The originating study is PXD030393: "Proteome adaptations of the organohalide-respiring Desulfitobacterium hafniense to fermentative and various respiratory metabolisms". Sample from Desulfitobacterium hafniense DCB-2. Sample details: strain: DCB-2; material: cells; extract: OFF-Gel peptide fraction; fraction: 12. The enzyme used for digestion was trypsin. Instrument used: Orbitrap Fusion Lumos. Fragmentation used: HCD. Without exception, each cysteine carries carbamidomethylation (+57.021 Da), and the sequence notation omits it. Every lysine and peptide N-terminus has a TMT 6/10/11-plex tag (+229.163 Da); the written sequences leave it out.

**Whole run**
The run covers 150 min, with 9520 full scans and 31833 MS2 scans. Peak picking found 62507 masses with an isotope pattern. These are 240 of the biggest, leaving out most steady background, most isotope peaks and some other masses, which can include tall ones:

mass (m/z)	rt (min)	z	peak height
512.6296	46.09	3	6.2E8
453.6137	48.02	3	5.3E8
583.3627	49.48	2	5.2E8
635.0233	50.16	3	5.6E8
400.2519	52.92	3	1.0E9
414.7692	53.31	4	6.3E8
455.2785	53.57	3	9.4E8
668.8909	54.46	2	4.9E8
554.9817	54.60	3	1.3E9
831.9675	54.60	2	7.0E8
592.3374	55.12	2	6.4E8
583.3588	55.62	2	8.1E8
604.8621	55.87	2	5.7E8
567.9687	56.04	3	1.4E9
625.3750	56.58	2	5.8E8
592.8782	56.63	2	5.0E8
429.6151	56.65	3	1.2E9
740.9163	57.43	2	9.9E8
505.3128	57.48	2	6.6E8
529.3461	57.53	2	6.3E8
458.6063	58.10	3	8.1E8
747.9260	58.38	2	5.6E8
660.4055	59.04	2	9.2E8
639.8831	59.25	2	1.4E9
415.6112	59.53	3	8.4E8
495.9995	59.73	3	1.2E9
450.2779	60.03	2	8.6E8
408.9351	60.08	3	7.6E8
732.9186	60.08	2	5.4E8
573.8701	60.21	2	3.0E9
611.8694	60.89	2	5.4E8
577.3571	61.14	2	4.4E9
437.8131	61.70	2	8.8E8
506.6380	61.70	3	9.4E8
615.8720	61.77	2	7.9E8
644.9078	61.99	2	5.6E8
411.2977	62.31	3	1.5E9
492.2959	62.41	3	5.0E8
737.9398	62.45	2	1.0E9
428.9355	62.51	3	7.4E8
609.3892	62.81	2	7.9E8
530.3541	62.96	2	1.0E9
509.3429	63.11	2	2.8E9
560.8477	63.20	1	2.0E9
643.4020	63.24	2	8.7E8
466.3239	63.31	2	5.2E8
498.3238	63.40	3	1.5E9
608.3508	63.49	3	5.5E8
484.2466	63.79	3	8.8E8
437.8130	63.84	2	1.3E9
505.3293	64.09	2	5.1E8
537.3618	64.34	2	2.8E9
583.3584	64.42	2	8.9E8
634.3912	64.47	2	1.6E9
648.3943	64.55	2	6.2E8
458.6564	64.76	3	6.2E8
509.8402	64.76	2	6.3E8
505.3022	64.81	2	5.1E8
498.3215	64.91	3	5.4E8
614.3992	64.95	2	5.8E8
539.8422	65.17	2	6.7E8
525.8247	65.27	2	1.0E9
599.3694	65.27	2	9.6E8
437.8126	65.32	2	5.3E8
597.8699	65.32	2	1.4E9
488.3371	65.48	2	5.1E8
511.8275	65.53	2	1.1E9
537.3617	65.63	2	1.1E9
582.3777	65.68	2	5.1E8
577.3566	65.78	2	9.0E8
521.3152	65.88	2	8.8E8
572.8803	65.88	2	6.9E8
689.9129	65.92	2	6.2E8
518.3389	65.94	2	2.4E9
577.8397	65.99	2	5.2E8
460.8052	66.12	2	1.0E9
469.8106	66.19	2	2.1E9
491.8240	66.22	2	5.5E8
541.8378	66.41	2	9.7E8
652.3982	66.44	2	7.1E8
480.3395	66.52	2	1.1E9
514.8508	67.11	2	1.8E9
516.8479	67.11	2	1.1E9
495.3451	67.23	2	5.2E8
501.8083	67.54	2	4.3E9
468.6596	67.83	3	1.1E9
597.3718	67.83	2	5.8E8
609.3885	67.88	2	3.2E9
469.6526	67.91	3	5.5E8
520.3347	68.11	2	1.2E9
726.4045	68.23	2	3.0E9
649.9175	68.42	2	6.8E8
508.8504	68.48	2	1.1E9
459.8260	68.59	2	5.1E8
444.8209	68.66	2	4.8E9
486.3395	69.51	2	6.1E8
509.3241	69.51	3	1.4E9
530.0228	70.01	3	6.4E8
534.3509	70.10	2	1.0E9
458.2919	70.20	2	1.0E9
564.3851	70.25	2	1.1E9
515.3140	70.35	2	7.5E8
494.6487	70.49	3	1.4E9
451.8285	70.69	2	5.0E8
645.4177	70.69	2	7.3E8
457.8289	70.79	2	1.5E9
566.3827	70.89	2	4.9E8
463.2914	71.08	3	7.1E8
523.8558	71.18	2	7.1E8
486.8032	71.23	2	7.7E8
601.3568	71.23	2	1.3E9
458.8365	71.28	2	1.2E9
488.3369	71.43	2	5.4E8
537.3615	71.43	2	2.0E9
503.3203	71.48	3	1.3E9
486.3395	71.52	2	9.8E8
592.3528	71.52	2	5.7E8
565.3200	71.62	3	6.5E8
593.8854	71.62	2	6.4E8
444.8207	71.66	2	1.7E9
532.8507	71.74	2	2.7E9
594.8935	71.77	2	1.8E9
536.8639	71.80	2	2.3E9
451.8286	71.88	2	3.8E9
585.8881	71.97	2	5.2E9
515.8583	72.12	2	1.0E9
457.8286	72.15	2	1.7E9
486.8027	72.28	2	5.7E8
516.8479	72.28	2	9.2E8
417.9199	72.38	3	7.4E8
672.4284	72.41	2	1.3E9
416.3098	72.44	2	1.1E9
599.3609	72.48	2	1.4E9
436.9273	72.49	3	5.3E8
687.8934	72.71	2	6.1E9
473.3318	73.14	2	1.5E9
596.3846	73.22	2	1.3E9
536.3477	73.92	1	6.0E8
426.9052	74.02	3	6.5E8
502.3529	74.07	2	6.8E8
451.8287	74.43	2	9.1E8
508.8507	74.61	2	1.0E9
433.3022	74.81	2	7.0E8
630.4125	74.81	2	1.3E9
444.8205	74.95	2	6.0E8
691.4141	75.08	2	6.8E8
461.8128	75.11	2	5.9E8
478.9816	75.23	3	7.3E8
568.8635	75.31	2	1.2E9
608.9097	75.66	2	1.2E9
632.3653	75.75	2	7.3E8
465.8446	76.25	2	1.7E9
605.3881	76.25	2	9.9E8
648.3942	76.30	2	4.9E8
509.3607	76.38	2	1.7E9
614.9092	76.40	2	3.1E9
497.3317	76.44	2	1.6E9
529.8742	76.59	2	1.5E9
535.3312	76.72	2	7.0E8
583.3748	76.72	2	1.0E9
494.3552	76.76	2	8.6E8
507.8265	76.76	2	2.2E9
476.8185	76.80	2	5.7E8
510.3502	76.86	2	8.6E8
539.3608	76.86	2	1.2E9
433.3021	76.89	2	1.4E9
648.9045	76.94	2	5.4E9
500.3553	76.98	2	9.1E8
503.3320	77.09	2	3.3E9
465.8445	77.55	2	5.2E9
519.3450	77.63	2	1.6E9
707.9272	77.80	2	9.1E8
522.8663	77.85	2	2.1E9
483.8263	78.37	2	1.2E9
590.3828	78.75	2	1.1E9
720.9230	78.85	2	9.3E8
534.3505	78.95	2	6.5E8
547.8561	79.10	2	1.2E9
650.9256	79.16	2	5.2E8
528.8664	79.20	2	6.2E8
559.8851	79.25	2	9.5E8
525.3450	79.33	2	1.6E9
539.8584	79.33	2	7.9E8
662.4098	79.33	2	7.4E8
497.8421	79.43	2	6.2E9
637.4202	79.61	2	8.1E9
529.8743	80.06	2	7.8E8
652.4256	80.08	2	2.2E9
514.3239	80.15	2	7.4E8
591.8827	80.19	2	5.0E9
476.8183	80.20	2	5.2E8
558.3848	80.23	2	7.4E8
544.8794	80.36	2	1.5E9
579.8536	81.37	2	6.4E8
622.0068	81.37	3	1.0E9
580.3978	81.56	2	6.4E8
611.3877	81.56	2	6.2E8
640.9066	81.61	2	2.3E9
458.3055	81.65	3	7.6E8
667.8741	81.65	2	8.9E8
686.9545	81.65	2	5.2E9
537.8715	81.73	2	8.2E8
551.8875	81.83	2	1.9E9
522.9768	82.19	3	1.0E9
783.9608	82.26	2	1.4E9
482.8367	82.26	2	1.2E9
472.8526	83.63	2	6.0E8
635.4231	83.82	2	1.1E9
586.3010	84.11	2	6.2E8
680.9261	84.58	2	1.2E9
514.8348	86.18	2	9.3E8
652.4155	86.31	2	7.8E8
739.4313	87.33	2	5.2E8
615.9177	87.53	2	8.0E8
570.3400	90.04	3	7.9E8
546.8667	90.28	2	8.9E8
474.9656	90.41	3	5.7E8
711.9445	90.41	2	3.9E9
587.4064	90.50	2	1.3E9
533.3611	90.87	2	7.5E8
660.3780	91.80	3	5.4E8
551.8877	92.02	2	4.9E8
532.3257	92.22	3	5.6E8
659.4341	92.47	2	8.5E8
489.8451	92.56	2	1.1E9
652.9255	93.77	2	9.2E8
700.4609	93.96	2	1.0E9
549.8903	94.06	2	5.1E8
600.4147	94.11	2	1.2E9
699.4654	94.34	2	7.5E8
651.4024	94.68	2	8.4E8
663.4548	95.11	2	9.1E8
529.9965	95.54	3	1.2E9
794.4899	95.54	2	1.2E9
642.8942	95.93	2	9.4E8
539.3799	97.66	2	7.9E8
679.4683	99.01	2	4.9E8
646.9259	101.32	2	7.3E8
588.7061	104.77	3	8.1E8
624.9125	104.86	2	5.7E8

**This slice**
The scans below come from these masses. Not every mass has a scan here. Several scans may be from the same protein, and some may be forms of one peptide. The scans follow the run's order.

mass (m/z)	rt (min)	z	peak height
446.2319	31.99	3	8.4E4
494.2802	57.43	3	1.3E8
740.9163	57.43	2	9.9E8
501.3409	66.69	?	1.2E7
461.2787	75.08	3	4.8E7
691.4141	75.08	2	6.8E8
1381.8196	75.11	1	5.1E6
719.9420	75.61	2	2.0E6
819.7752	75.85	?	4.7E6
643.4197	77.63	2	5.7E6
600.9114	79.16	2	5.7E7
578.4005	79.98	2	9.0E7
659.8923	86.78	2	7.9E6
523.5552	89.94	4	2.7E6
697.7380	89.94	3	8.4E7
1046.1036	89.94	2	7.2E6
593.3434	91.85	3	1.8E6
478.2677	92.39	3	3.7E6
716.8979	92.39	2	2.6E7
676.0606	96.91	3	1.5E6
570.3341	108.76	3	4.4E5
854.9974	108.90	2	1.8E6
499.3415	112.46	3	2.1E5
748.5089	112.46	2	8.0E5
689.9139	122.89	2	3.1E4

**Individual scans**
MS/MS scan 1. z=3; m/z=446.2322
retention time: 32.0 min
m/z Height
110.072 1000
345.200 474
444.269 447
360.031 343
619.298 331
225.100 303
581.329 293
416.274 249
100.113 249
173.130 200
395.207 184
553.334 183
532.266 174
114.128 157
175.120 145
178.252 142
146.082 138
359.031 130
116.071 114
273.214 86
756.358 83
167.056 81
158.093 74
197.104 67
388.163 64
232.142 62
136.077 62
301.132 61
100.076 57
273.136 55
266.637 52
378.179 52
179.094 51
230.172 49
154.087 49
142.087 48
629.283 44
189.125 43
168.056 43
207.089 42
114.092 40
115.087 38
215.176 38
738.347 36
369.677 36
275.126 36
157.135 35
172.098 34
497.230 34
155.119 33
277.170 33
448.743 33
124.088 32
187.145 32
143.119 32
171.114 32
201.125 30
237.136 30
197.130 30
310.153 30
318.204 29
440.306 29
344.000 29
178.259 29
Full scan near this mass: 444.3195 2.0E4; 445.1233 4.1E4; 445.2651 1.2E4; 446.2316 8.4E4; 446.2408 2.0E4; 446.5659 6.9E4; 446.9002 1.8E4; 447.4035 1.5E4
Peptide: DVHHSHYGR
Assignment confidence: high, 99%
Source protein: DNA-directed RNA polymerase subunit beta (rpoB, B8G1V8)
Labelled peaks: 110.07 Imm-H; 136.08 Imm-Y; 158.09 y1-NH3; 175.12 y1; 197.10 int HS-CO; 207.09 int HS-H2O; 225.10 int HS; 230.17 cleaved tag; 232.14 y2; 237.14 int VH; 266.64 y4^2+; 273.14 int HY-CO; 275.13 int HH; 301.13 int HY; 310.15 y5^2+; 345.20 b1; 369.68 y6-H2O^2+; 378.18 y3-NH3; 388.16 int SHY; 395.21 y3; 416.27 a2; 444.27 b2; 532.27 y4; 553.33 a3; 581.33 b3; 619.30 y5; 738.35 y6-H2O; 756.36 y6

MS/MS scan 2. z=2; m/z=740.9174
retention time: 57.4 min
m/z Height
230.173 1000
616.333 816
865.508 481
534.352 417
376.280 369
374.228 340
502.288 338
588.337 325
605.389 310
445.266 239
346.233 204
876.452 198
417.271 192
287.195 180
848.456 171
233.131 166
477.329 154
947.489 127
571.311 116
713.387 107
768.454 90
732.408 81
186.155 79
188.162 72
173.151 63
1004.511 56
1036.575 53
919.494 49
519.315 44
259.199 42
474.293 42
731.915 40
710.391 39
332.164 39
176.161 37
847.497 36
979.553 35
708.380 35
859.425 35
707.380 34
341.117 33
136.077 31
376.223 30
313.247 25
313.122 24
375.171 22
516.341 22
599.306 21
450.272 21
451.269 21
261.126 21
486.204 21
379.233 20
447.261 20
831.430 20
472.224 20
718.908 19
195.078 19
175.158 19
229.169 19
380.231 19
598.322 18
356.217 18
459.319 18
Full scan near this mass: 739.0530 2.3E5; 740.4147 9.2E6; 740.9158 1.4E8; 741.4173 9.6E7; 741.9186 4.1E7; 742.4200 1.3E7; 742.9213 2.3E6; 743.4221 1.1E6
Peptide: GSAGNPYAGTK
Assignment confidence: high, 99%
Source protein: Rubrerythrin (Dhaf_2235, B8FSQ7)
Labelled peaks: 136.08 Imm-Y; 230.17 cleaved tag; 233.13 int PY-CO; 259.20 a1; 261.13 int PY; 287.20 b1; 332.16 int PYA; 346.23 a2; 356.22 b2-H2O; 374.23 b2; 375.17 int NPY; 376.28 y1; 417.27 a3; 445.27 b3; 459.32 y2-H2O; 474.29 a4; 477.33 y2; 502.29 b4; 516.34 y3-H2O; 534.35 y3; 588.34 a5; 598.32 b5-H2O; 599.31 b5-NH3; 605.39 y4; 616.33 b5; 713.39 b6; 731.92 p-H2O^2+; 732.41 p-NH3^2+; 768.45 y5; 847.50 y6-H2O; 848.46 a7; 859.43 b7-NH3; 865.51 y6; 876.45 b7; 919.49 a8; 947.49 b8; 979.55 y7; 1004.51 b9; 1036.58 y8

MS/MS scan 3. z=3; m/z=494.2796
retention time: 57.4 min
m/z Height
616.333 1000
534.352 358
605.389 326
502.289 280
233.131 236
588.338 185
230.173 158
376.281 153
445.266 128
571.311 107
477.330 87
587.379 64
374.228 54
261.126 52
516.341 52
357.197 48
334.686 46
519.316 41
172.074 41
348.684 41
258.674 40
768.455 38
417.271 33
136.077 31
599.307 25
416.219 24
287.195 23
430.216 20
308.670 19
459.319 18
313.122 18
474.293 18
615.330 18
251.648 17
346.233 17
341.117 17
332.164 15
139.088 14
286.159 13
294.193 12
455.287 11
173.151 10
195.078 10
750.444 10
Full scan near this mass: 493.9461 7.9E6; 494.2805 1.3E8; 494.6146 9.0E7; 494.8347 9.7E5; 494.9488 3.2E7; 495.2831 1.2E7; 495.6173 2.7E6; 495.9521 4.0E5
Same neutral mass as scan 2, in a different charge state and at about the same time. The peaks in common include that scan's b3, b4, b5, y1, y2, y3, y4 and y5.
Peptide: GSAGNPYAGTK
Assignment confidence: high, 99%
Source protein: Rubrerythrin (Dhaf_2235, B8FSQ7)
Labelled peaks: 136.08 Imm-Y; 172.07 int GN; 230.17 cleaved tag; 233.13 int PY-CO; 258.67 y3-H2O^2+; 261.13 int PY; 287.20 b1; 294.19 y4-H2O^2+; 332.16 int PYA; 346.23 a2; 374.23 b2; 376.28 y1; 417.27 a3; 445.27 b3; 459.32 y2-H2O; 474.29 a4; 477.33 y2; 502.29 b4; 516.34 y3-H2O; 534.35 y3; 587.38 y4-H2O; 588.34 a5; 599.31 b5-NH3; 605.39 y4; 616.33 b5; 750.44 y5-H2O; 768.46 y5

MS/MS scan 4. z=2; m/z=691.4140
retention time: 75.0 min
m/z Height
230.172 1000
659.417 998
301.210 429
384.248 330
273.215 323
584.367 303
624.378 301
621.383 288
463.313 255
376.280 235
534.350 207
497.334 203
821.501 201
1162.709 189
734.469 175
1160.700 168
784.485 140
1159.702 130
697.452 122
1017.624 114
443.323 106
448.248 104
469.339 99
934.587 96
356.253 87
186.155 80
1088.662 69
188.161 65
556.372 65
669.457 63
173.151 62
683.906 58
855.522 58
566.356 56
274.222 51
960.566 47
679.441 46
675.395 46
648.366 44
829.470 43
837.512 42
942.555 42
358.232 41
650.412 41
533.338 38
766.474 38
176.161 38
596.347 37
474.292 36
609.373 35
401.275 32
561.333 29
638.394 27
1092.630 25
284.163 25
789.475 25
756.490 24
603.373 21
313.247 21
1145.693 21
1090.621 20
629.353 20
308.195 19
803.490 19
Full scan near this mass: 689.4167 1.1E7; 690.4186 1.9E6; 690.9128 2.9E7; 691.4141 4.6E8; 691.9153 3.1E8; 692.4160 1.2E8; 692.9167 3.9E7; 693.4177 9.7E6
Peptide: AM[Oxidation]LSLSASK
Assignment confidence: high, 99%
Source protein: Rubrerythrin (Dhaf_2235, B8FSQ7)
Labelled peaks: 230.17 cleaved tag; 273.22 a1; 301.21 b1; 376.28 y1; 384.25 b2-CH4SO; 448.25 b2; 463.31 y2; 497.33 b3-CH4SO; 533.34 a3; 534.35 y3; 561.33 b3; 584.37 b4-CH4SO; 603.37 y4-H2O; 621.38 y4; 648.37 b4; 659.42 p-CH4SO^2+; 697.45 b5-CH4SO; 734.47 y5; 784.49 b6-CH4SO; 803.49 y6-H2O; 821.50 y6; 855.52 b7-CH4SO; 934.59 y7; 942.56 b8-CH4SO; 1017.62 y8-CH4SO

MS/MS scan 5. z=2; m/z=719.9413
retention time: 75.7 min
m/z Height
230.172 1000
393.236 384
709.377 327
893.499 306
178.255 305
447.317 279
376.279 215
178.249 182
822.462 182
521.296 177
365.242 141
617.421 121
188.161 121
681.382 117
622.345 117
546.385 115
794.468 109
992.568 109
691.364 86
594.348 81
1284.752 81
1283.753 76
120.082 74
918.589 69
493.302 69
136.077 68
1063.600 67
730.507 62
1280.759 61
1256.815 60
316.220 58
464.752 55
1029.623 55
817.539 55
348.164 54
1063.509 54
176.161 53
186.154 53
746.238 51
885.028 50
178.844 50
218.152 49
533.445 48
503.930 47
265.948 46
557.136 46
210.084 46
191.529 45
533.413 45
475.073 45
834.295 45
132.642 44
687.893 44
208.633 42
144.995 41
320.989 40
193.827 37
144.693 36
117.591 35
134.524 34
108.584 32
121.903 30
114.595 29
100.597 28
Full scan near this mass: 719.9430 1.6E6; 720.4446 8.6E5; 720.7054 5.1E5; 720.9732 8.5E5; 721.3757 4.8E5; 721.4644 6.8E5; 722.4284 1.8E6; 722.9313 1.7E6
Peptide: YQTSLAVAK
Assignment confidence: high, 99%
Source protein: Immunoglobulin I-set domain protein (Dhaf_0496, B8FU14)
Labelled peaks: 136.08 Imm-Y; 230.17 cleaved tag; 365.24 a1; 376.28 y1; 393.24 b1; 447.32 y2; 493.30 a2; 521.30 b2; 546.39 y3; 594.35 a3; 617.42 y4; 622.35 b3; 681.38 a4; 691.36 b4-H2O; 709.38 b4; 730.51 y5; 794.47 a5; 817.54 y6; 822.46 b5; 893.50 b6; 918.59 y7; 992.57 b7; 1029.62 y8-NH3; 1063.60 b8

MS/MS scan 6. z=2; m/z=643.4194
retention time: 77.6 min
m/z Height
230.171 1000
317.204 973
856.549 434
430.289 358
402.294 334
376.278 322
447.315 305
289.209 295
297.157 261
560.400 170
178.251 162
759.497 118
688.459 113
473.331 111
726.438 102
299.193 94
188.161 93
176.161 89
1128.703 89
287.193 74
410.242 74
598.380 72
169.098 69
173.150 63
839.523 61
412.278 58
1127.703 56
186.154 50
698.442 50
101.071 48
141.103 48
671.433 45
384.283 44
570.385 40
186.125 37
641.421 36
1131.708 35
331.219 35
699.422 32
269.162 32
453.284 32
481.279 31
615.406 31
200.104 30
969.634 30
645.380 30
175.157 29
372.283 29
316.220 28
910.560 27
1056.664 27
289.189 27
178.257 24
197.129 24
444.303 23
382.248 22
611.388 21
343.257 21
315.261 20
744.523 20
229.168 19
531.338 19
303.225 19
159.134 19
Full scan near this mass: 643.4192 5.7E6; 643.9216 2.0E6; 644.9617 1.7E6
Peptide: SIPAQLAK
Assignment confidence: high, 99%
Source protein: Putative ATPase (Dhaf_0125, B8FZB1)
Labelled peaks: 101.07 Imm-Q; 141.10 int PA-CO; 169.10 int PA; 200.10 int AQ; 230.17 cleaved tag; 289.21 a1; 297.16 int PAQ; 317.20 b1; 376.28 y1; 402.29 a2; 410.24 int IPAQ; 412.28 b2-H2O; 430.29 b2; 447.32 y2; 481.28 int PAQLA; 560.40 y3; 570.39 a4; 598.38 b4; 671.43 y4-NH3; 688.46 y4; 698.44 a5; 726.44 b5; 759.50 y5; 839.52 b6; 856.55 y6; 910.56 b7; 969.63 y7

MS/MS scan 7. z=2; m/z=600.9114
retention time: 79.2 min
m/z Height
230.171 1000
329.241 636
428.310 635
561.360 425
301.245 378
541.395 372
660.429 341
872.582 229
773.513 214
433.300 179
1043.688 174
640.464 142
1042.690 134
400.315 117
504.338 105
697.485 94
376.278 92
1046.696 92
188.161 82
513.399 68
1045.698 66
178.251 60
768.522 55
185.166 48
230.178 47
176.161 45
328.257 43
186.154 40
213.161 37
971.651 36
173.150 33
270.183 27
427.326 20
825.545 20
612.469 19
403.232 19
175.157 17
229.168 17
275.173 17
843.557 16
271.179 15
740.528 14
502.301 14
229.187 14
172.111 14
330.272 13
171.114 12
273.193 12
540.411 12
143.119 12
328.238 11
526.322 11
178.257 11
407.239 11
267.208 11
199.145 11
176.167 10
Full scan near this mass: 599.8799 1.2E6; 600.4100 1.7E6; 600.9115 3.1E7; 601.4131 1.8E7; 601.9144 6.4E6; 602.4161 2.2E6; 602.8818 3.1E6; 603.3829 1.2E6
Peptide: VVIVGAGK
Assignment confidence: high, 99%
Source protein: Trk system potassium uptake protein TrkA (Dhaf_2907, B8FYK7)
Labelled peaks: 185.17 int VI-CO; 213.16 int VI; 230.17 cleaved tag; 270.18 int IVG; 301.25 a1; 329.24 b1; 376.28 y1; 400.32 a2; 428.31 b2; 433.30 y2; 504.34 y3; 513.40 a3; 541.40 b3; 561.36 y4; 612.47 a4; 640.46 b4; 660.43 y5; 697.49 b5; 740.53 a6; 768.52 b6; 773.51 y6; 825.55 b7; 872.58 y7

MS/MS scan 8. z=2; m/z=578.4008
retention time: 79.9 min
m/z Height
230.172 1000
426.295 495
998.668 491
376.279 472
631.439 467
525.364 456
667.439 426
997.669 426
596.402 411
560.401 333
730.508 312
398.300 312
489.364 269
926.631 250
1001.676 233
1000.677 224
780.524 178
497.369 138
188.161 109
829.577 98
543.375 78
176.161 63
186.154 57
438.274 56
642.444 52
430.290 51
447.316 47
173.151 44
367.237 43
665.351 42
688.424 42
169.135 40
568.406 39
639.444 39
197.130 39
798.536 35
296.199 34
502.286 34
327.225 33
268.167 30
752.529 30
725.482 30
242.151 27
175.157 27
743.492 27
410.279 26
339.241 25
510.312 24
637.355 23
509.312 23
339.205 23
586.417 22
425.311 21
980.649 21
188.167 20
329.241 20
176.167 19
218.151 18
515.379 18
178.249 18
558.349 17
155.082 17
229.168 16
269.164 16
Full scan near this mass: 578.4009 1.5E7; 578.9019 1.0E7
Peptide: PVVAAIK
Assignment confidence: high, 99%
Source protein: DNA-directed RNA polymerase subunit beta (rpoB, B8G1V8)
Labelled peaks: 230.17 cleaved tag; 242.15 int VAA; 327.23 b1; 376.28 y1; 398.30 a2; 426.30 b2; 489.36 y2; 497.37 a3; 525.36 b3; 543.38 y3-NH3; 560.40 y3; 568.41 a4; 596.40 b4; 631.44 y4; 639.44 a5; 667.44 b5; 730.51 y5; 752.53 a6; 780.52 b6; 829.58 y6

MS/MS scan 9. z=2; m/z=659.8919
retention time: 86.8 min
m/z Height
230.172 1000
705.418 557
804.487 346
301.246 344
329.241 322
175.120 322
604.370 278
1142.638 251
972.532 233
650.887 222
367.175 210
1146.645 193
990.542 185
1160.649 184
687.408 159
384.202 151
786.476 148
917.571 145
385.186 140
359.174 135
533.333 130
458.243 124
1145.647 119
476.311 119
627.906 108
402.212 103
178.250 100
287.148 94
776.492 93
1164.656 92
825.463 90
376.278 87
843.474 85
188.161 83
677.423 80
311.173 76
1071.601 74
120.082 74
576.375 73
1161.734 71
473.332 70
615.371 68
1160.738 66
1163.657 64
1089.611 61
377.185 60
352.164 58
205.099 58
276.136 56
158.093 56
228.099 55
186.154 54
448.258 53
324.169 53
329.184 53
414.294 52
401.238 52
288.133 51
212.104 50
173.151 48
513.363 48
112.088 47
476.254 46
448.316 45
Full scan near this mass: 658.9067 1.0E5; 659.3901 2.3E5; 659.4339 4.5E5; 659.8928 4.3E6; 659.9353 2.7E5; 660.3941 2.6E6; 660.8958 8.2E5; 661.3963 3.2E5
Peptide: VFGATVIP[Oxidation]NR
Assignment confidence: medium, 65%
Source protein: DNA-directed RNA polymerase subunit beta (rpoB, B8G1V8), if the peptide is right
Labelled peaks: 112.09 Imm-R-NH3; 120.08 Imm-F; 158.09 y1-NH3; 175.12 y1; 205.10 int FG; 228.10 int P[Oxidation]N; 230.17 cleaved tag; 276.14 int FGA; 301.25 a1; 329.18 int GATV; 329.24 b1; 377.19 int FGAT; 384.20 y3-H2O; 385.19 y3-NH3; 402.21 y3; 448.32 a2; 476.31 b2; 533.33 b3; 576.38 a4; 604.37 b4; 650.89 p-H2O^2+; 677.42 a5; 687.41 b5-H2O; 705.42 b5; 776.49 a6; 786.48 b6-H2O; 804.49 b6; 825.46 y8-H2O; 843.47 y8; 917.57 b7; 972.53 y9-H2O; 990.54 y9

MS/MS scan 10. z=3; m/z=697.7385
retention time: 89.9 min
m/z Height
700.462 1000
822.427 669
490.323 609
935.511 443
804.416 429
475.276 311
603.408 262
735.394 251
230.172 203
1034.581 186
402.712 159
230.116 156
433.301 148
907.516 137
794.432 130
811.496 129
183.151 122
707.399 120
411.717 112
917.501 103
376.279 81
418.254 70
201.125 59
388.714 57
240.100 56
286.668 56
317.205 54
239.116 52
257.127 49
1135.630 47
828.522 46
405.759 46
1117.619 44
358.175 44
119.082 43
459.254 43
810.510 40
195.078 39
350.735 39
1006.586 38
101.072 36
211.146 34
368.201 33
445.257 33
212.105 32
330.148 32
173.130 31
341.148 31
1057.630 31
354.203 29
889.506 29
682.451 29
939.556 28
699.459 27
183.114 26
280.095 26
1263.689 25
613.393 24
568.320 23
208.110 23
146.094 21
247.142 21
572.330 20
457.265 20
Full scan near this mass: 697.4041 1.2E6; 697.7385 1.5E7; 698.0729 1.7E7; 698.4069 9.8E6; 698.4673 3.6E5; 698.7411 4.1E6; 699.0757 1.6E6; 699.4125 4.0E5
Peptide: STGPYSLVTQQPLGGK
Assignment confidence: high, 99%
Source protein: DNA-directed RNA polymerase subunit beta (rpoB, B8G1V8)
Labelled peaks: 101.07 Imm-Q; 173.13 int SL-CO; 183.11 int SL-H2O; 183.15 int PL-CO; 201.13 int SL; 211.15 int PL; 212.11 int TQ-H2O; 230.12 int TQ; 230.17 cleaved tag; 257.13 int QQ; 317.21 b1; 350.74 y5^2+; 358.18 int TQQ; 376.28 y1; 418.25 b2; 433.30 y2; 457.27 b3-H2O; 475.28 b3; 490.32 y3; 572.33 b4; 603.41 y4; 700.46 y5; 707.40 a5; 735.39 b5; 794.43 a6; 804.42 b6-H2O; 811.50 y6-NH3; 822.43 b6; 828.52 y6; 907.52 a7; 917.50 b7-H2O; 935.51 b7; 939.56 y7-NH3; 1006.59 a8; 1034.58 b8; 1057.63 y8; 1117.62 b9-H2O; 1135.63 b9; 1263.69 b10

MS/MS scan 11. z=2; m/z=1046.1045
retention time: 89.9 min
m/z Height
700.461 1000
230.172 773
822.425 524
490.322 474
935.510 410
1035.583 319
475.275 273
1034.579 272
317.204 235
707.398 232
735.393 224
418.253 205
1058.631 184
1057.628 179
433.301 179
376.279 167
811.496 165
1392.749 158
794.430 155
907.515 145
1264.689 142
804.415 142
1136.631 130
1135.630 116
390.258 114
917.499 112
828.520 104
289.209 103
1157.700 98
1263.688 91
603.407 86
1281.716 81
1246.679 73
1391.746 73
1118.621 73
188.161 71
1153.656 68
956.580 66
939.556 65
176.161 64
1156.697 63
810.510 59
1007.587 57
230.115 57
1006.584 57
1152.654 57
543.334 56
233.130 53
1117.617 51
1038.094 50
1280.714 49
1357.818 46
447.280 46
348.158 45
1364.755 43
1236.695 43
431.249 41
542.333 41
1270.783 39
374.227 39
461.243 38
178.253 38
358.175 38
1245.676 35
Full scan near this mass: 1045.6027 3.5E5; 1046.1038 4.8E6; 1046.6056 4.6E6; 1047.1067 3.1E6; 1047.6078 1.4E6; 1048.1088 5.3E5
Same neutral mass as scan 10, at another charge and at about the same time. Shared peaks include that scan's b10, y1, y2, y3, y4, y5, y6 and y8.
Peptide: STGPYSLVTQQPLGGK
Assignment confidence: high, 99%
Source protein: DNA-directed RNA polymerase subunit beta (rpoB, B8G1V8)
Labelled peaks: 230.12 int TQ; 230.17 cleaved tag; 289.21 a1; 317.20 b1; 348.16 int PYS; 358.18 int TQQ; 376.28 y1; 390.26 a2; 418.25 b2; 433.30 y2; 447.28 a3; 461.24 int PYSL; 475.28 b3; 490.32 y3; 603.41 y4; 700.46 y5; 707.40 a5; 735.39 b5; 794.43 a6; 804.42 b6-H2O; 811.50 y6-NH3; 822.43 b6; 828.52 y6; 907.52 a7; 917.50 b7-H2O; 935.51 b7; 939.56 y7-NH3; 956.58 y7; 1006.58 a8; 1007.59 a8 isotope; 1034.58 b8; 1035.58 b8 isotope; 1057.63 y8; 1058.63 y8 isotope; 1117.62 b9-H2O; 1135.63 b9; 1136.63 b9 isotope; 1156.70 y9; 1245.68 b10-H2O; 1263.69 b10; 1391.75 b11

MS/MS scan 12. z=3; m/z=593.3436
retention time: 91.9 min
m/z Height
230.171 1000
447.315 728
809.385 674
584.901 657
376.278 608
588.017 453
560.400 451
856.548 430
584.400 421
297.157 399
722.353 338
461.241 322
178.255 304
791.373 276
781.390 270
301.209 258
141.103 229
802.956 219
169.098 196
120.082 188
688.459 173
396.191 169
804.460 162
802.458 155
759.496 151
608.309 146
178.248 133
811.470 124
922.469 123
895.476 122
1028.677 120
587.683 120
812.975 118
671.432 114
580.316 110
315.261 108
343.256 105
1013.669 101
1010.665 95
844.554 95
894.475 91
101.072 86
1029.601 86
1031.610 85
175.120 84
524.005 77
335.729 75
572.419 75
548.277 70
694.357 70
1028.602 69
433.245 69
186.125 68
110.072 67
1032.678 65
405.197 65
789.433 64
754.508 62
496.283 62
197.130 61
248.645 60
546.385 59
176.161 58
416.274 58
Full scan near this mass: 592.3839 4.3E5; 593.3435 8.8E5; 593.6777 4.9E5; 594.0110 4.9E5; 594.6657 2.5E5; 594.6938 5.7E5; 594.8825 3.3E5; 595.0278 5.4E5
Compared with scan 6, the neutral mass is about 492.18 Da heavier. Recurring here: scan 6's y1, y2, y3, y4, y5 and y6. Shifted by that mass: scan 6's b1 to 809.39 (b5 here), b2 to 922.47 (b6 here).
Peptide: ACFNSIPAQLAK
Assignment confidence: high, 99%
Source protein: Putative ATPase (Dhaf_0125, B8FZB1)
Labelled peaks: 101.07 Imm-Q; 120.08 Imm-F; 141.10 int PA-CO; 169.10 int PA; 230.17 cleaved tag; 297.16 int PAQ; 301.21 b1; 376.28 y1; 433.25 a2; 447.32 y2; 461.24 b2; 560.40 y3; 580.32 a3; 608.31 b3; 671.43 y4-NH3; 688.46 y4; 694.36 a4; 722.35 b4; 759.50 y5; 781.39 a5; 791.37 b5-H2O; 809.39 b5; 856.55 y6; 894.48 a6; 922.47 b6

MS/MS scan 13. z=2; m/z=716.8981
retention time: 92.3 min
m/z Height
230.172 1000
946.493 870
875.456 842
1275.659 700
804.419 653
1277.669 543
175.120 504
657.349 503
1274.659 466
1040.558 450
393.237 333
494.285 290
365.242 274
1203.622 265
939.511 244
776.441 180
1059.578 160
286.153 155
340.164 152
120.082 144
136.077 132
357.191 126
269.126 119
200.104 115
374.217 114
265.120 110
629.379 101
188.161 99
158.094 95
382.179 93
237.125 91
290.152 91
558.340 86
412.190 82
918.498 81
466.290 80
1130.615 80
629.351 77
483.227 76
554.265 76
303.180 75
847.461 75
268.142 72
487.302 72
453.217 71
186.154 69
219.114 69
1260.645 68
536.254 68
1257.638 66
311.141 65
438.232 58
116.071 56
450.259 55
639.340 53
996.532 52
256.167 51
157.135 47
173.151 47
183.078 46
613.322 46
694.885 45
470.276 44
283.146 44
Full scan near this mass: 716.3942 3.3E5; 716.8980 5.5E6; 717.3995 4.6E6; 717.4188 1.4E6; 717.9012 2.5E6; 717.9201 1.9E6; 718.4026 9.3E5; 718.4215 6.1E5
Peptide: YTYFAAIAQR
Assignment confidence: high, 99%
Source protein: Rubrerythrin (Dhaf_2235, B8FSQ7)
Labelled peaks: 120.08 Imm-F; 136.08 Imm-Y; 158.09 y1-NH3; 175.12 y1; 200.10 int AQ; 219.11 int FA; 230.17 cleaved tag; 237.13 int TY-CO; 256.17 int AAI; 265.12 int TY; 283.15 int YF-CO; 286.15 y2-NH3; 290.15 int FAA; 303.18 y2; 311.14 int YF; 357.19 y3-NH3; 365.24 a1; 374.22 y3; 382.18 int YFA; 393.24 b1; 412.19 int TYF; 453.22 int YFAA; 466.29 a2; 470.28 y4-NH3; 483.23 int TYFA; 487.30 y4; 494.29 b2; 558.34 y5; 629.35 a3; 629.38 y6; 639.34 b3-H2O; 657.35 b3; 776.44 y7; 804.42 b4; 847.46 a5; 875.46 b5; 918.50 a6; 939.51 y8; 946.49 b6; 1040.56 y9; 1059.58 b7; 1130.62 b8

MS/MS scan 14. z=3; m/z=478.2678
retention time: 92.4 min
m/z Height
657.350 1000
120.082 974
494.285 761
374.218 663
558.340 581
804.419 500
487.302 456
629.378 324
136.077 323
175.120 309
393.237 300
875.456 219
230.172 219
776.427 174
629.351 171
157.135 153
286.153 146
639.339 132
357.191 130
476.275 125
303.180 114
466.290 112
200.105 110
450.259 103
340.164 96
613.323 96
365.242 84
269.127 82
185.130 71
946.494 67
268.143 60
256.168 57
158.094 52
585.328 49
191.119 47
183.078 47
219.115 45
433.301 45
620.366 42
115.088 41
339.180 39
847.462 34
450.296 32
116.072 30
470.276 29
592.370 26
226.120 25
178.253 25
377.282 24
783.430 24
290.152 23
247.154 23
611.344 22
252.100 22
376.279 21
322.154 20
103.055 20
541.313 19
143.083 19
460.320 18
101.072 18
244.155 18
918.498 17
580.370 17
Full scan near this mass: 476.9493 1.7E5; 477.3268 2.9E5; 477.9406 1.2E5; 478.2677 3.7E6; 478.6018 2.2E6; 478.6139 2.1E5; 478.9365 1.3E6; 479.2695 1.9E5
Same neutral mass as scan 13, at another charge and at about the same time. Recurring here: scan 13's b5, b6, y1, y2, y3, y4, y5 and y6.
Peptide: YTYFAAIAQR
Assignment confidence: high, 99%
Source protein: Rubrerythrin (Dhaf_2235, B8FSQ7)
Labelled peaks: 101.07 Imm-Q; 115.09 int AA-CO; 120.08 Imm-F; 136.08 Imm-Y; 143.08 int AA; 157.14 int AI-CO; 158.09 y1-NH3; 175.12 y1; 185.13 int AI; 191.12 int FA-CO; 200.11 int AQ; 219.12 int FA; 230.17 cleaved tag; 244.16 y4^2+; 256.17 int AAI; 286.15 y2-NH3; 290.15 int FAA; 303.18 y2; 357.19 y3-NH3; 365.24 a1; 374.22 y3; 393.24 b1; 466.29 a2; 470.28 y4-NH3; 476.28 b2-H2O; 487.30 y4; 494.29 b2; 541.31 y5-NH3; 558.34 y5; 629.35 a3; 629.38 y6; 639.34 b3-H2O; 657.35 b3; 776.43 a4; 804.42 b4; 847.46 a5; 875.46 b5; 918.50 a6; 946.49 b6

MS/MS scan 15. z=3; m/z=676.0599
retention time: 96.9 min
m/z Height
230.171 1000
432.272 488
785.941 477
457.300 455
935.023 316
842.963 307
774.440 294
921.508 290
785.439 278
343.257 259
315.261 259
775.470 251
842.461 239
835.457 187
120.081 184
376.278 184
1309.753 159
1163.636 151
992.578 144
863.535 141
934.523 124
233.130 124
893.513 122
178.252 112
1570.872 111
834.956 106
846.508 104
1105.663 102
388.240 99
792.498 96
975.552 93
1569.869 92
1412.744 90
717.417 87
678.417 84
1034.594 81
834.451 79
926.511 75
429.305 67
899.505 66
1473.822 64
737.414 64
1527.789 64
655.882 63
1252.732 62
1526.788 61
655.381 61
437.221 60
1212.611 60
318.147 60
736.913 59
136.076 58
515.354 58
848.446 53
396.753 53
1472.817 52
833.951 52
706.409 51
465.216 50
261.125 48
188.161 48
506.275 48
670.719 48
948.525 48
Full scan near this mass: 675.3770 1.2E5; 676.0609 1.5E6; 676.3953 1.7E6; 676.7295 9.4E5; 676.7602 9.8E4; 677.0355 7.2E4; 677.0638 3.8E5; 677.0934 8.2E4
Peptide: INPYGFIEAPYRK
Assignment confidence: high, 99%
Source protein: DNA-directed RNA polymerase subunit beta (rpoB, B8G1V8)
Labelled peaks: 120.08 Imm-F; 136.08 Imm-Y; 230.17 cleaved tag; 233.13 int PY-CO; 261.13 int PY; 315.26 a1; 318.15 int PYG; 343.26 b1; 376.28 y1; 388.24 y4-NH3^2+; 396.75 y4^2+; 429.31 a2; 432.27 y5^2+; 457.30 b2; 465.22 int PYGF; 515.35 y2-NH3; 655.38 y9^2+; 655.88 y9^2+ isotope; 678.42 y3-NH3; 717.42 b4; 736.91 y10^2+; 737.41 y10^2+ isotope; 774.44 b5; 775.47 y4-NH3; 785.44 y11^2+; 785.94 y11^2+ isotope; 792.50 y4; 833.95 y12-NH3^2+; 834.45 y12-NH3^2+ isotope; 834.96 y12-NH3^2+ 2nd isotope; 835.46 y12-NH3^2+ 3rd isotope; 842.46 y12^2+; 842.96 y12^2+ isotope; 846.51 y5-NH3; 863.54 y5; 893.51 a6; 921.51 b6; 975.55 y6-NH3; 992.58 y6; 1034.59 b7; 1105.66 y7; 1163.64 b8; 1252.73 y8; 1309.75 y9; 1472.82 y10; 1473.82 y10 isotope; 1569.87 y11; 1570.87 y11 isotope

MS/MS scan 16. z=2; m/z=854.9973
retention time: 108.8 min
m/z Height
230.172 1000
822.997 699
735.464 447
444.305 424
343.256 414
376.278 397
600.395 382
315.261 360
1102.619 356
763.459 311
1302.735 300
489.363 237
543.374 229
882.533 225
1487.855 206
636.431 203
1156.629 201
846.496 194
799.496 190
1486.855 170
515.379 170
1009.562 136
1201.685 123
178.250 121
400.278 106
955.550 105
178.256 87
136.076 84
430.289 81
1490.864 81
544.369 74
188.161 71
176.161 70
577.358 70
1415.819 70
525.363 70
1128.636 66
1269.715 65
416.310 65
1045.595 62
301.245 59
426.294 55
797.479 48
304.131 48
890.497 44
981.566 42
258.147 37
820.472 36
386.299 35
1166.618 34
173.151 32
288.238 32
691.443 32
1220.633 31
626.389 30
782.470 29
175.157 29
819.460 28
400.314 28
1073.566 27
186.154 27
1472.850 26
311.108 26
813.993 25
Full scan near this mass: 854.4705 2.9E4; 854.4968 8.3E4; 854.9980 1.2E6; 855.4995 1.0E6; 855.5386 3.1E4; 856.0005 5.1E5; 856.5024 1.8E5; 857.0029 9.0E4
Peptide: ITVGYM[Oxidation]YFLK
Assignment confidence: high, 99%
Source protein: DNA-directed RNA polymerase subunit beta (rpoB, B8G1V8)
Labelled peaks: 136.08 Imm-Y; 230.17 cleaved tag; 258.15 int TVG; 315.26 a1; 343.26 b1; 376.28 y1; 416.31 a2; 426.29 b2-H2O; 444.31 b2; 489.36 y2; 515.38 a3; 525.36 b3-H2O; 543.37 b3; 600.40 b4; 636.43 y3; 735.46 a5; 763.46 b5; 782.47 y4-NH3; 799.50 y4; 823.00 p-CH4SO^2+; 846.50 b6-CH4SO; 882.53 y5-CH4SO; 1009.56 b7-CH4SO; 1045.60 y6-CH4SO; 1073.57 b7; 1102.62 y7-CH4SO; 1156.63 b8-CH4SO; 1166.62 y7; 1201.69 y8-CH4SO; 1220.63 b8; 1269.72 b9-CH4SO; 1302.74 y9-CH4SO

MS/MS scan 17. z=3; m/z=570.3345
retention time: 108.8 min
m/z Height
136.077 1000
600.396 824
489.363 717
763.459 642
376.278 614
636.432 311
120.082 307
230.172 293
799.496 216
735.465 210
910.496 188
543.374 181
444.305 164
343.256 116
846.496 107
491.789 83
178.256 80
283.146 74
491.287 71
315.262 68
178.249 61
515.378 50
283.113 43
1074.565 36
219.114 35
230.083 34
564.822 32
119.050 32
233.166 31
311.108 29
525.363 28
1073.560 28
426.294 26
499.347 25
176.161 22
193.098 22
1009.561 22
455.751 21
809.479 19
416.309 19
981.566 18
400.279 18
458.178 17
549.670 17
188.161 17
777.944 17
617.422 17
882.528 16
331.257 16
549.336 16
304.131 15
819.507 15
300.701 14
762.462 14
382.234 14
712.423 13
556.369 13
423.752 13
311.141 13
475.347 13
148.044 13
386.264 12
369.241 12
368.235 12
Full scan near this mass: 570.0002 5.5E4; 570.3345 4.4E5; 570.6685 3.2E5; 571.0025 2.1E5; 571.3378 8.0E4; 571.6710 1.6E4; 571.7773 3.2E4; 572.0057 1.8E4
Same neutral mass as scan 16, in a different charge state and at about the same time. The peaks in common include scan 16's b3, b4, b5, b7, y1, y2, y3 and y4.
Peptide: ITVGYM[Oxidation]YFLK
Assignment confidence: high, 99%
Source protein: DNA-directed RNA polymerase subunit beta (rpoB, B8G1V8)
Labelled peaks: 120.08 Imm-F; 136.08 Imm-Y; 230.17 cleaved tag; 283.11 int YM[Oxidation]-CO; 283.15 int YF-CO; 311.11 int YM[Oxidation]; 311.14 int YF; 315.26 a1; 343.26 b1; 376.28 y1; 416.31 a2; 426.29 b2-H2O; 444.31 b2; 458.18 int M[Oxidation]YF; 489.36 y2; 515.38 a3; 525.36 b3-H2O; 543.37 b3; 600.40 b4; 636.43 y3; 735.47 a5; 763.46 b5; 799.50 y4; 846.50 b6-CH4SO; 882.53 y5-CH4SO; 910.50 b6; 1009.56 b7-CH4SO; 1073.56 b7; 1074.57 b7 isotope

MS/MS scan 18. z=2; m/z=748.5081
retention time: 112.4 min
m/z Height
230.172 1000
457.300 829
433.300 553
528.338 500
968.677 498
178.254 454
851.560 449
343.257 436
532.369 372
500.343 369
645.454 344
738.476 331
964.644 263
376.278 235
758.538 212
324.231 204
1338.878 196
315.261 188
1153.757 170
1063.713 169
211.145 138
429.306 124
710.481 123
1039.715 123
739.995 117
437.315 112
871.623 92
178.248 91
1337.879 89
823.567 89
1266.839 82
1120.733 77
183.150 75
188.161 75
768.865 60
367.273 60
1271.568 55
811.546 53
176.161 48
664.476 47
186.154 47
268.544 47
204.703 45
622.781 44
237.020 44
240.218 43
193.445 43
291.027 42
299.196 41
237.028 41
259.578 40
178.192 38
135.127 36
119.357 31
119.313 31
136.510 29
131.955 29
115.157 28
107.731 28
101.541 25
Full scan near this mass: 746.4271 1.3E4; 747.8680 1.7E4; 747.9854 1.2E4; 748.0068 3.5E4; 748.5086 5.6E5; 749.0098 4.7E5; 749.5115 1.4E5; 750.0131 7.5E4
Peptide: LNAPLLLVGK
Assignment confidence: high, 99%
Source protein: Immunoglobulin I-set domain protein (Dhaf_0496, B8FU14)
Labelled peaks: 183.15 int PL-CO; 211.15 int PL; 230.17 cleaved tag; 315.26 a1; 324.23 int PLL; 343.26 b1; 376.28 y1; 429.31 a2; 433.30 y2; 437.32 int PLLL; 457.30 b2; 500.34 a3; 528.34 b3; 532.37 y3; 645.45 y4; 710.48 a5; 738.48 b5; 740.00 p-NH3^2+; 758.54 y5; 823.57 a6; 851.56 b6; 871.62 y6; 964.64 b7; 968.68 y7; 1039.72 y8; 1063.71 b8; 1120.73 b9; 1153.76 y9

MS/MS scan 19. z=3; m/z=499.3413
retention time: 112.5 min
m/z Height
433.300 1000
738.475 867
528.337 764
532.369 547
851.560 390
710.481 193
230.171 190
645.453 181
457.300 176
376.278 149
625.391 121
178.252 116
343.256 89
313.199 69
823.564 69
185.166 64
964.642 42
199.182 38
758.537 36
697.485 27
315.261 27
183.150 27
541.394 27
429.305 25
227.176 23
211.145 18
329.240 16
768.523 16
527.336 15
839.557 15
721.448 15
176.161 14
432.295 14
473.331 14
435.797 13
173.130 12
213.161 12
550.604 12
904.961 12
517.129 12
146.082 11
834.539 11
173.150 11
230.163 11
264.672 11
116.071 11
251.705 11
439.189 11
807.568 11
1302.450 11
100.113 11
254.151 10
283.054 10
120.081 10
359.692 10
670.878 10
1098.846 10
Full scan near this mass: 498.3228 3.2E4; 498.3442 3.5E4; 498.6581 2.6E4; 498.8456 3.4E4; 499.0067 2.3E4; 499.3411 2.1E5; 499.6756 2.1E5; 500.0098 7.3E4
Same neutral mass as scan 18, in a different charge state and at about the same time. The peaks in common include that scan's b5, b6, b7, y1, y2, y3, y4 and y5.
Peptide: LNAPLLLVGK
Assignment confidence: high, 99%
Source protein: Immunoglobulin I-set domain protein (Dhaf_0496, B8FU14)
Labelled peaks: 183.15 int PL-CO; 185.17 int LV-CO; 199.18 int LL-CO; 211.15 int PL; 213.16 int LV; 227.18 int LL; 230.17 cleaved tag; 315.26 a1; 343.26 b1; 376.28 y1; 429.31 a2; 433.30 y2; 457.30 b2; 528.34 b3; 532.37 y3; 625.39 b4; 645.45 y4; 710.48 a5; 721.45 b5-NH3; 738.48 b5; 758.54 y5; 823.56 a6; 834.54 b6-NH3; 851.56 b6; 964.64 b7

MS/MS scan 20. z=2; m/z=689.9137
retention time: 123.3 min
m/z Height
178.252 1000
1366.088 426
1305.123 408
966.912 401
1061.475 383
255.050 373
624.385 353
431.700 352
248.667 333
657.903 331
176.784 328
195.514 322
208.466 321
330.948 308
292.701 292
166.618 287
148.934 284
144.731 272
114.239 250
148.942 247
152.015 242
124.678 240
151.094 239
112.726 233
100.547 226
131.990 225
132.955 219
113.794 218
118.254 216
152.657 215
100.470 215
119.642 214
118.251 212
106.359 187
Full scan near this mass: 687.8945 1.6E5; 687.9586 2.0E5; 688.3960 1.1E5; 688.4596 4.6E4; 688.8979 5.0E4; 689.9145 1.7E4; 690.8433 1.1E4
Peptide: unassigned

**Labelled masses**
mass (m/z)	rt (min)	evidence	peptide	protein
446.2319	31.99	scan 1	DVHHSHYGR	rpoB
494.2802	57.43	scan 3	GSAGNPYAGTK	Rubrerythrin (B8FSQ7)
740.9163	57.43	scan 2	GSAGNPYAGTK	Rubrerythrin (B8FSQ7)
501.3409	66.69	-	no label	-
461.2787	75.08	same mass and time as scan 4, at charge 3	AM[Oxidation]LSLSASK	Rubrerythrin (B8FSQ7)
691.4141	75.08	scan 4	AM[Oxidation]LSLSASK	Rubrerythrin (B8FSQ7)
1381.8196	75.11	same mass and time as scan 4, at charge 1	AM[Oxidation]LSLSASK	Rubrerythrin (B8FSQ7)
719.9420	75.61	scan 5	YQTSLAVAK	Immunoglobulin I-set domain protein (B8FU14)
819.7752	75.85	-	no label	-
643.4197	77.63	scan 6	SIPAQLAK	Putative ATPase (B8FZB1)
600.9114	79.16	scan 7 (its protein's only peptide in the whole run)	VVIVGAGK	Trk system potassium uptake protein TrkA (B8FYK7) (rests on one peptide)
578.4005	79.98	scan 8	PVVAAIK	rpoB
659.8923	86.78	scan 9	VFGATVIP[Oxidation]NR (uncertain)	rpoB, if the peptide is right
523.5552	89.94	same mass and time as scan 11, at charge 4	STGPYSLVTQQPLGGK	rpoB
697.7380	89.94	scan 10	STGPYSLVTQQPLGGK	rpoB
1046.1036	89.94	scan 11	STGPYSLVTQQPLGGK	rpoB
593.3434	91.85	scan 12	ACFNSIPAQLAK	Putative ATPase (B8FZB1)
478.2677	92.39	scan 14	YTYFAAIAQR	Rubrerythrin (B8FSQ7)
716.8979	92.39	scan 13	YTYFAAIAQR	Rubrerythrin (B8FSQ7)
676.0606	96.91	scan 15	INPYGFIEAPYRK	rpoB
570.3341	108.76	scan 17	ITVGYM[Oxidation]YFLK	rpoB
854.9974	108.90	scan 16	ITVGYM[Oxidation]YFLK	rpoB
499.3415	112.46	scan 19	LNAPLLLVGK	Immunoglobulin I-set domain protein (B8FU14)
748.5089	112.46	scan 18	LNAPLLLVGK	Immunoglobulin I-set domain protein (B8FU14)
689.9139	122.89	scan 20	no label	-

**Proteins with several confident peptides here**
- Scans 1, 8, 10, 11, 15, 16 and 17: 5 peptides of DNA-directed RNA polymerase subunit beta (rpoB, B8G1V8). These scans cover residues 365-371, 417-425, 449-461, 932-941 and 954-969 of its 1115 residues. Scan 9 may belong here too.
- Scans 2, 3, 4, 13 and 14: 3 peptides of Rubrerythrin (Dhaf_2235, B8FSQ7). These scans cover residues 73-81, 212-222 and 241-250 of its 392 residues.
- Scans 5, 18 and 19: 2 peptides of Immunoglobulin I-set domain protein (Dhaf_0496, B8FU14). These scans cover residues 1294-1303 and 1463-1471 of its 1550 residues.
- Scans 6 and 12: 2 peptides of Putative ATPase (Dhaf_0125, B8FZB1). These scans cover residues 245-256 of its 433 residues.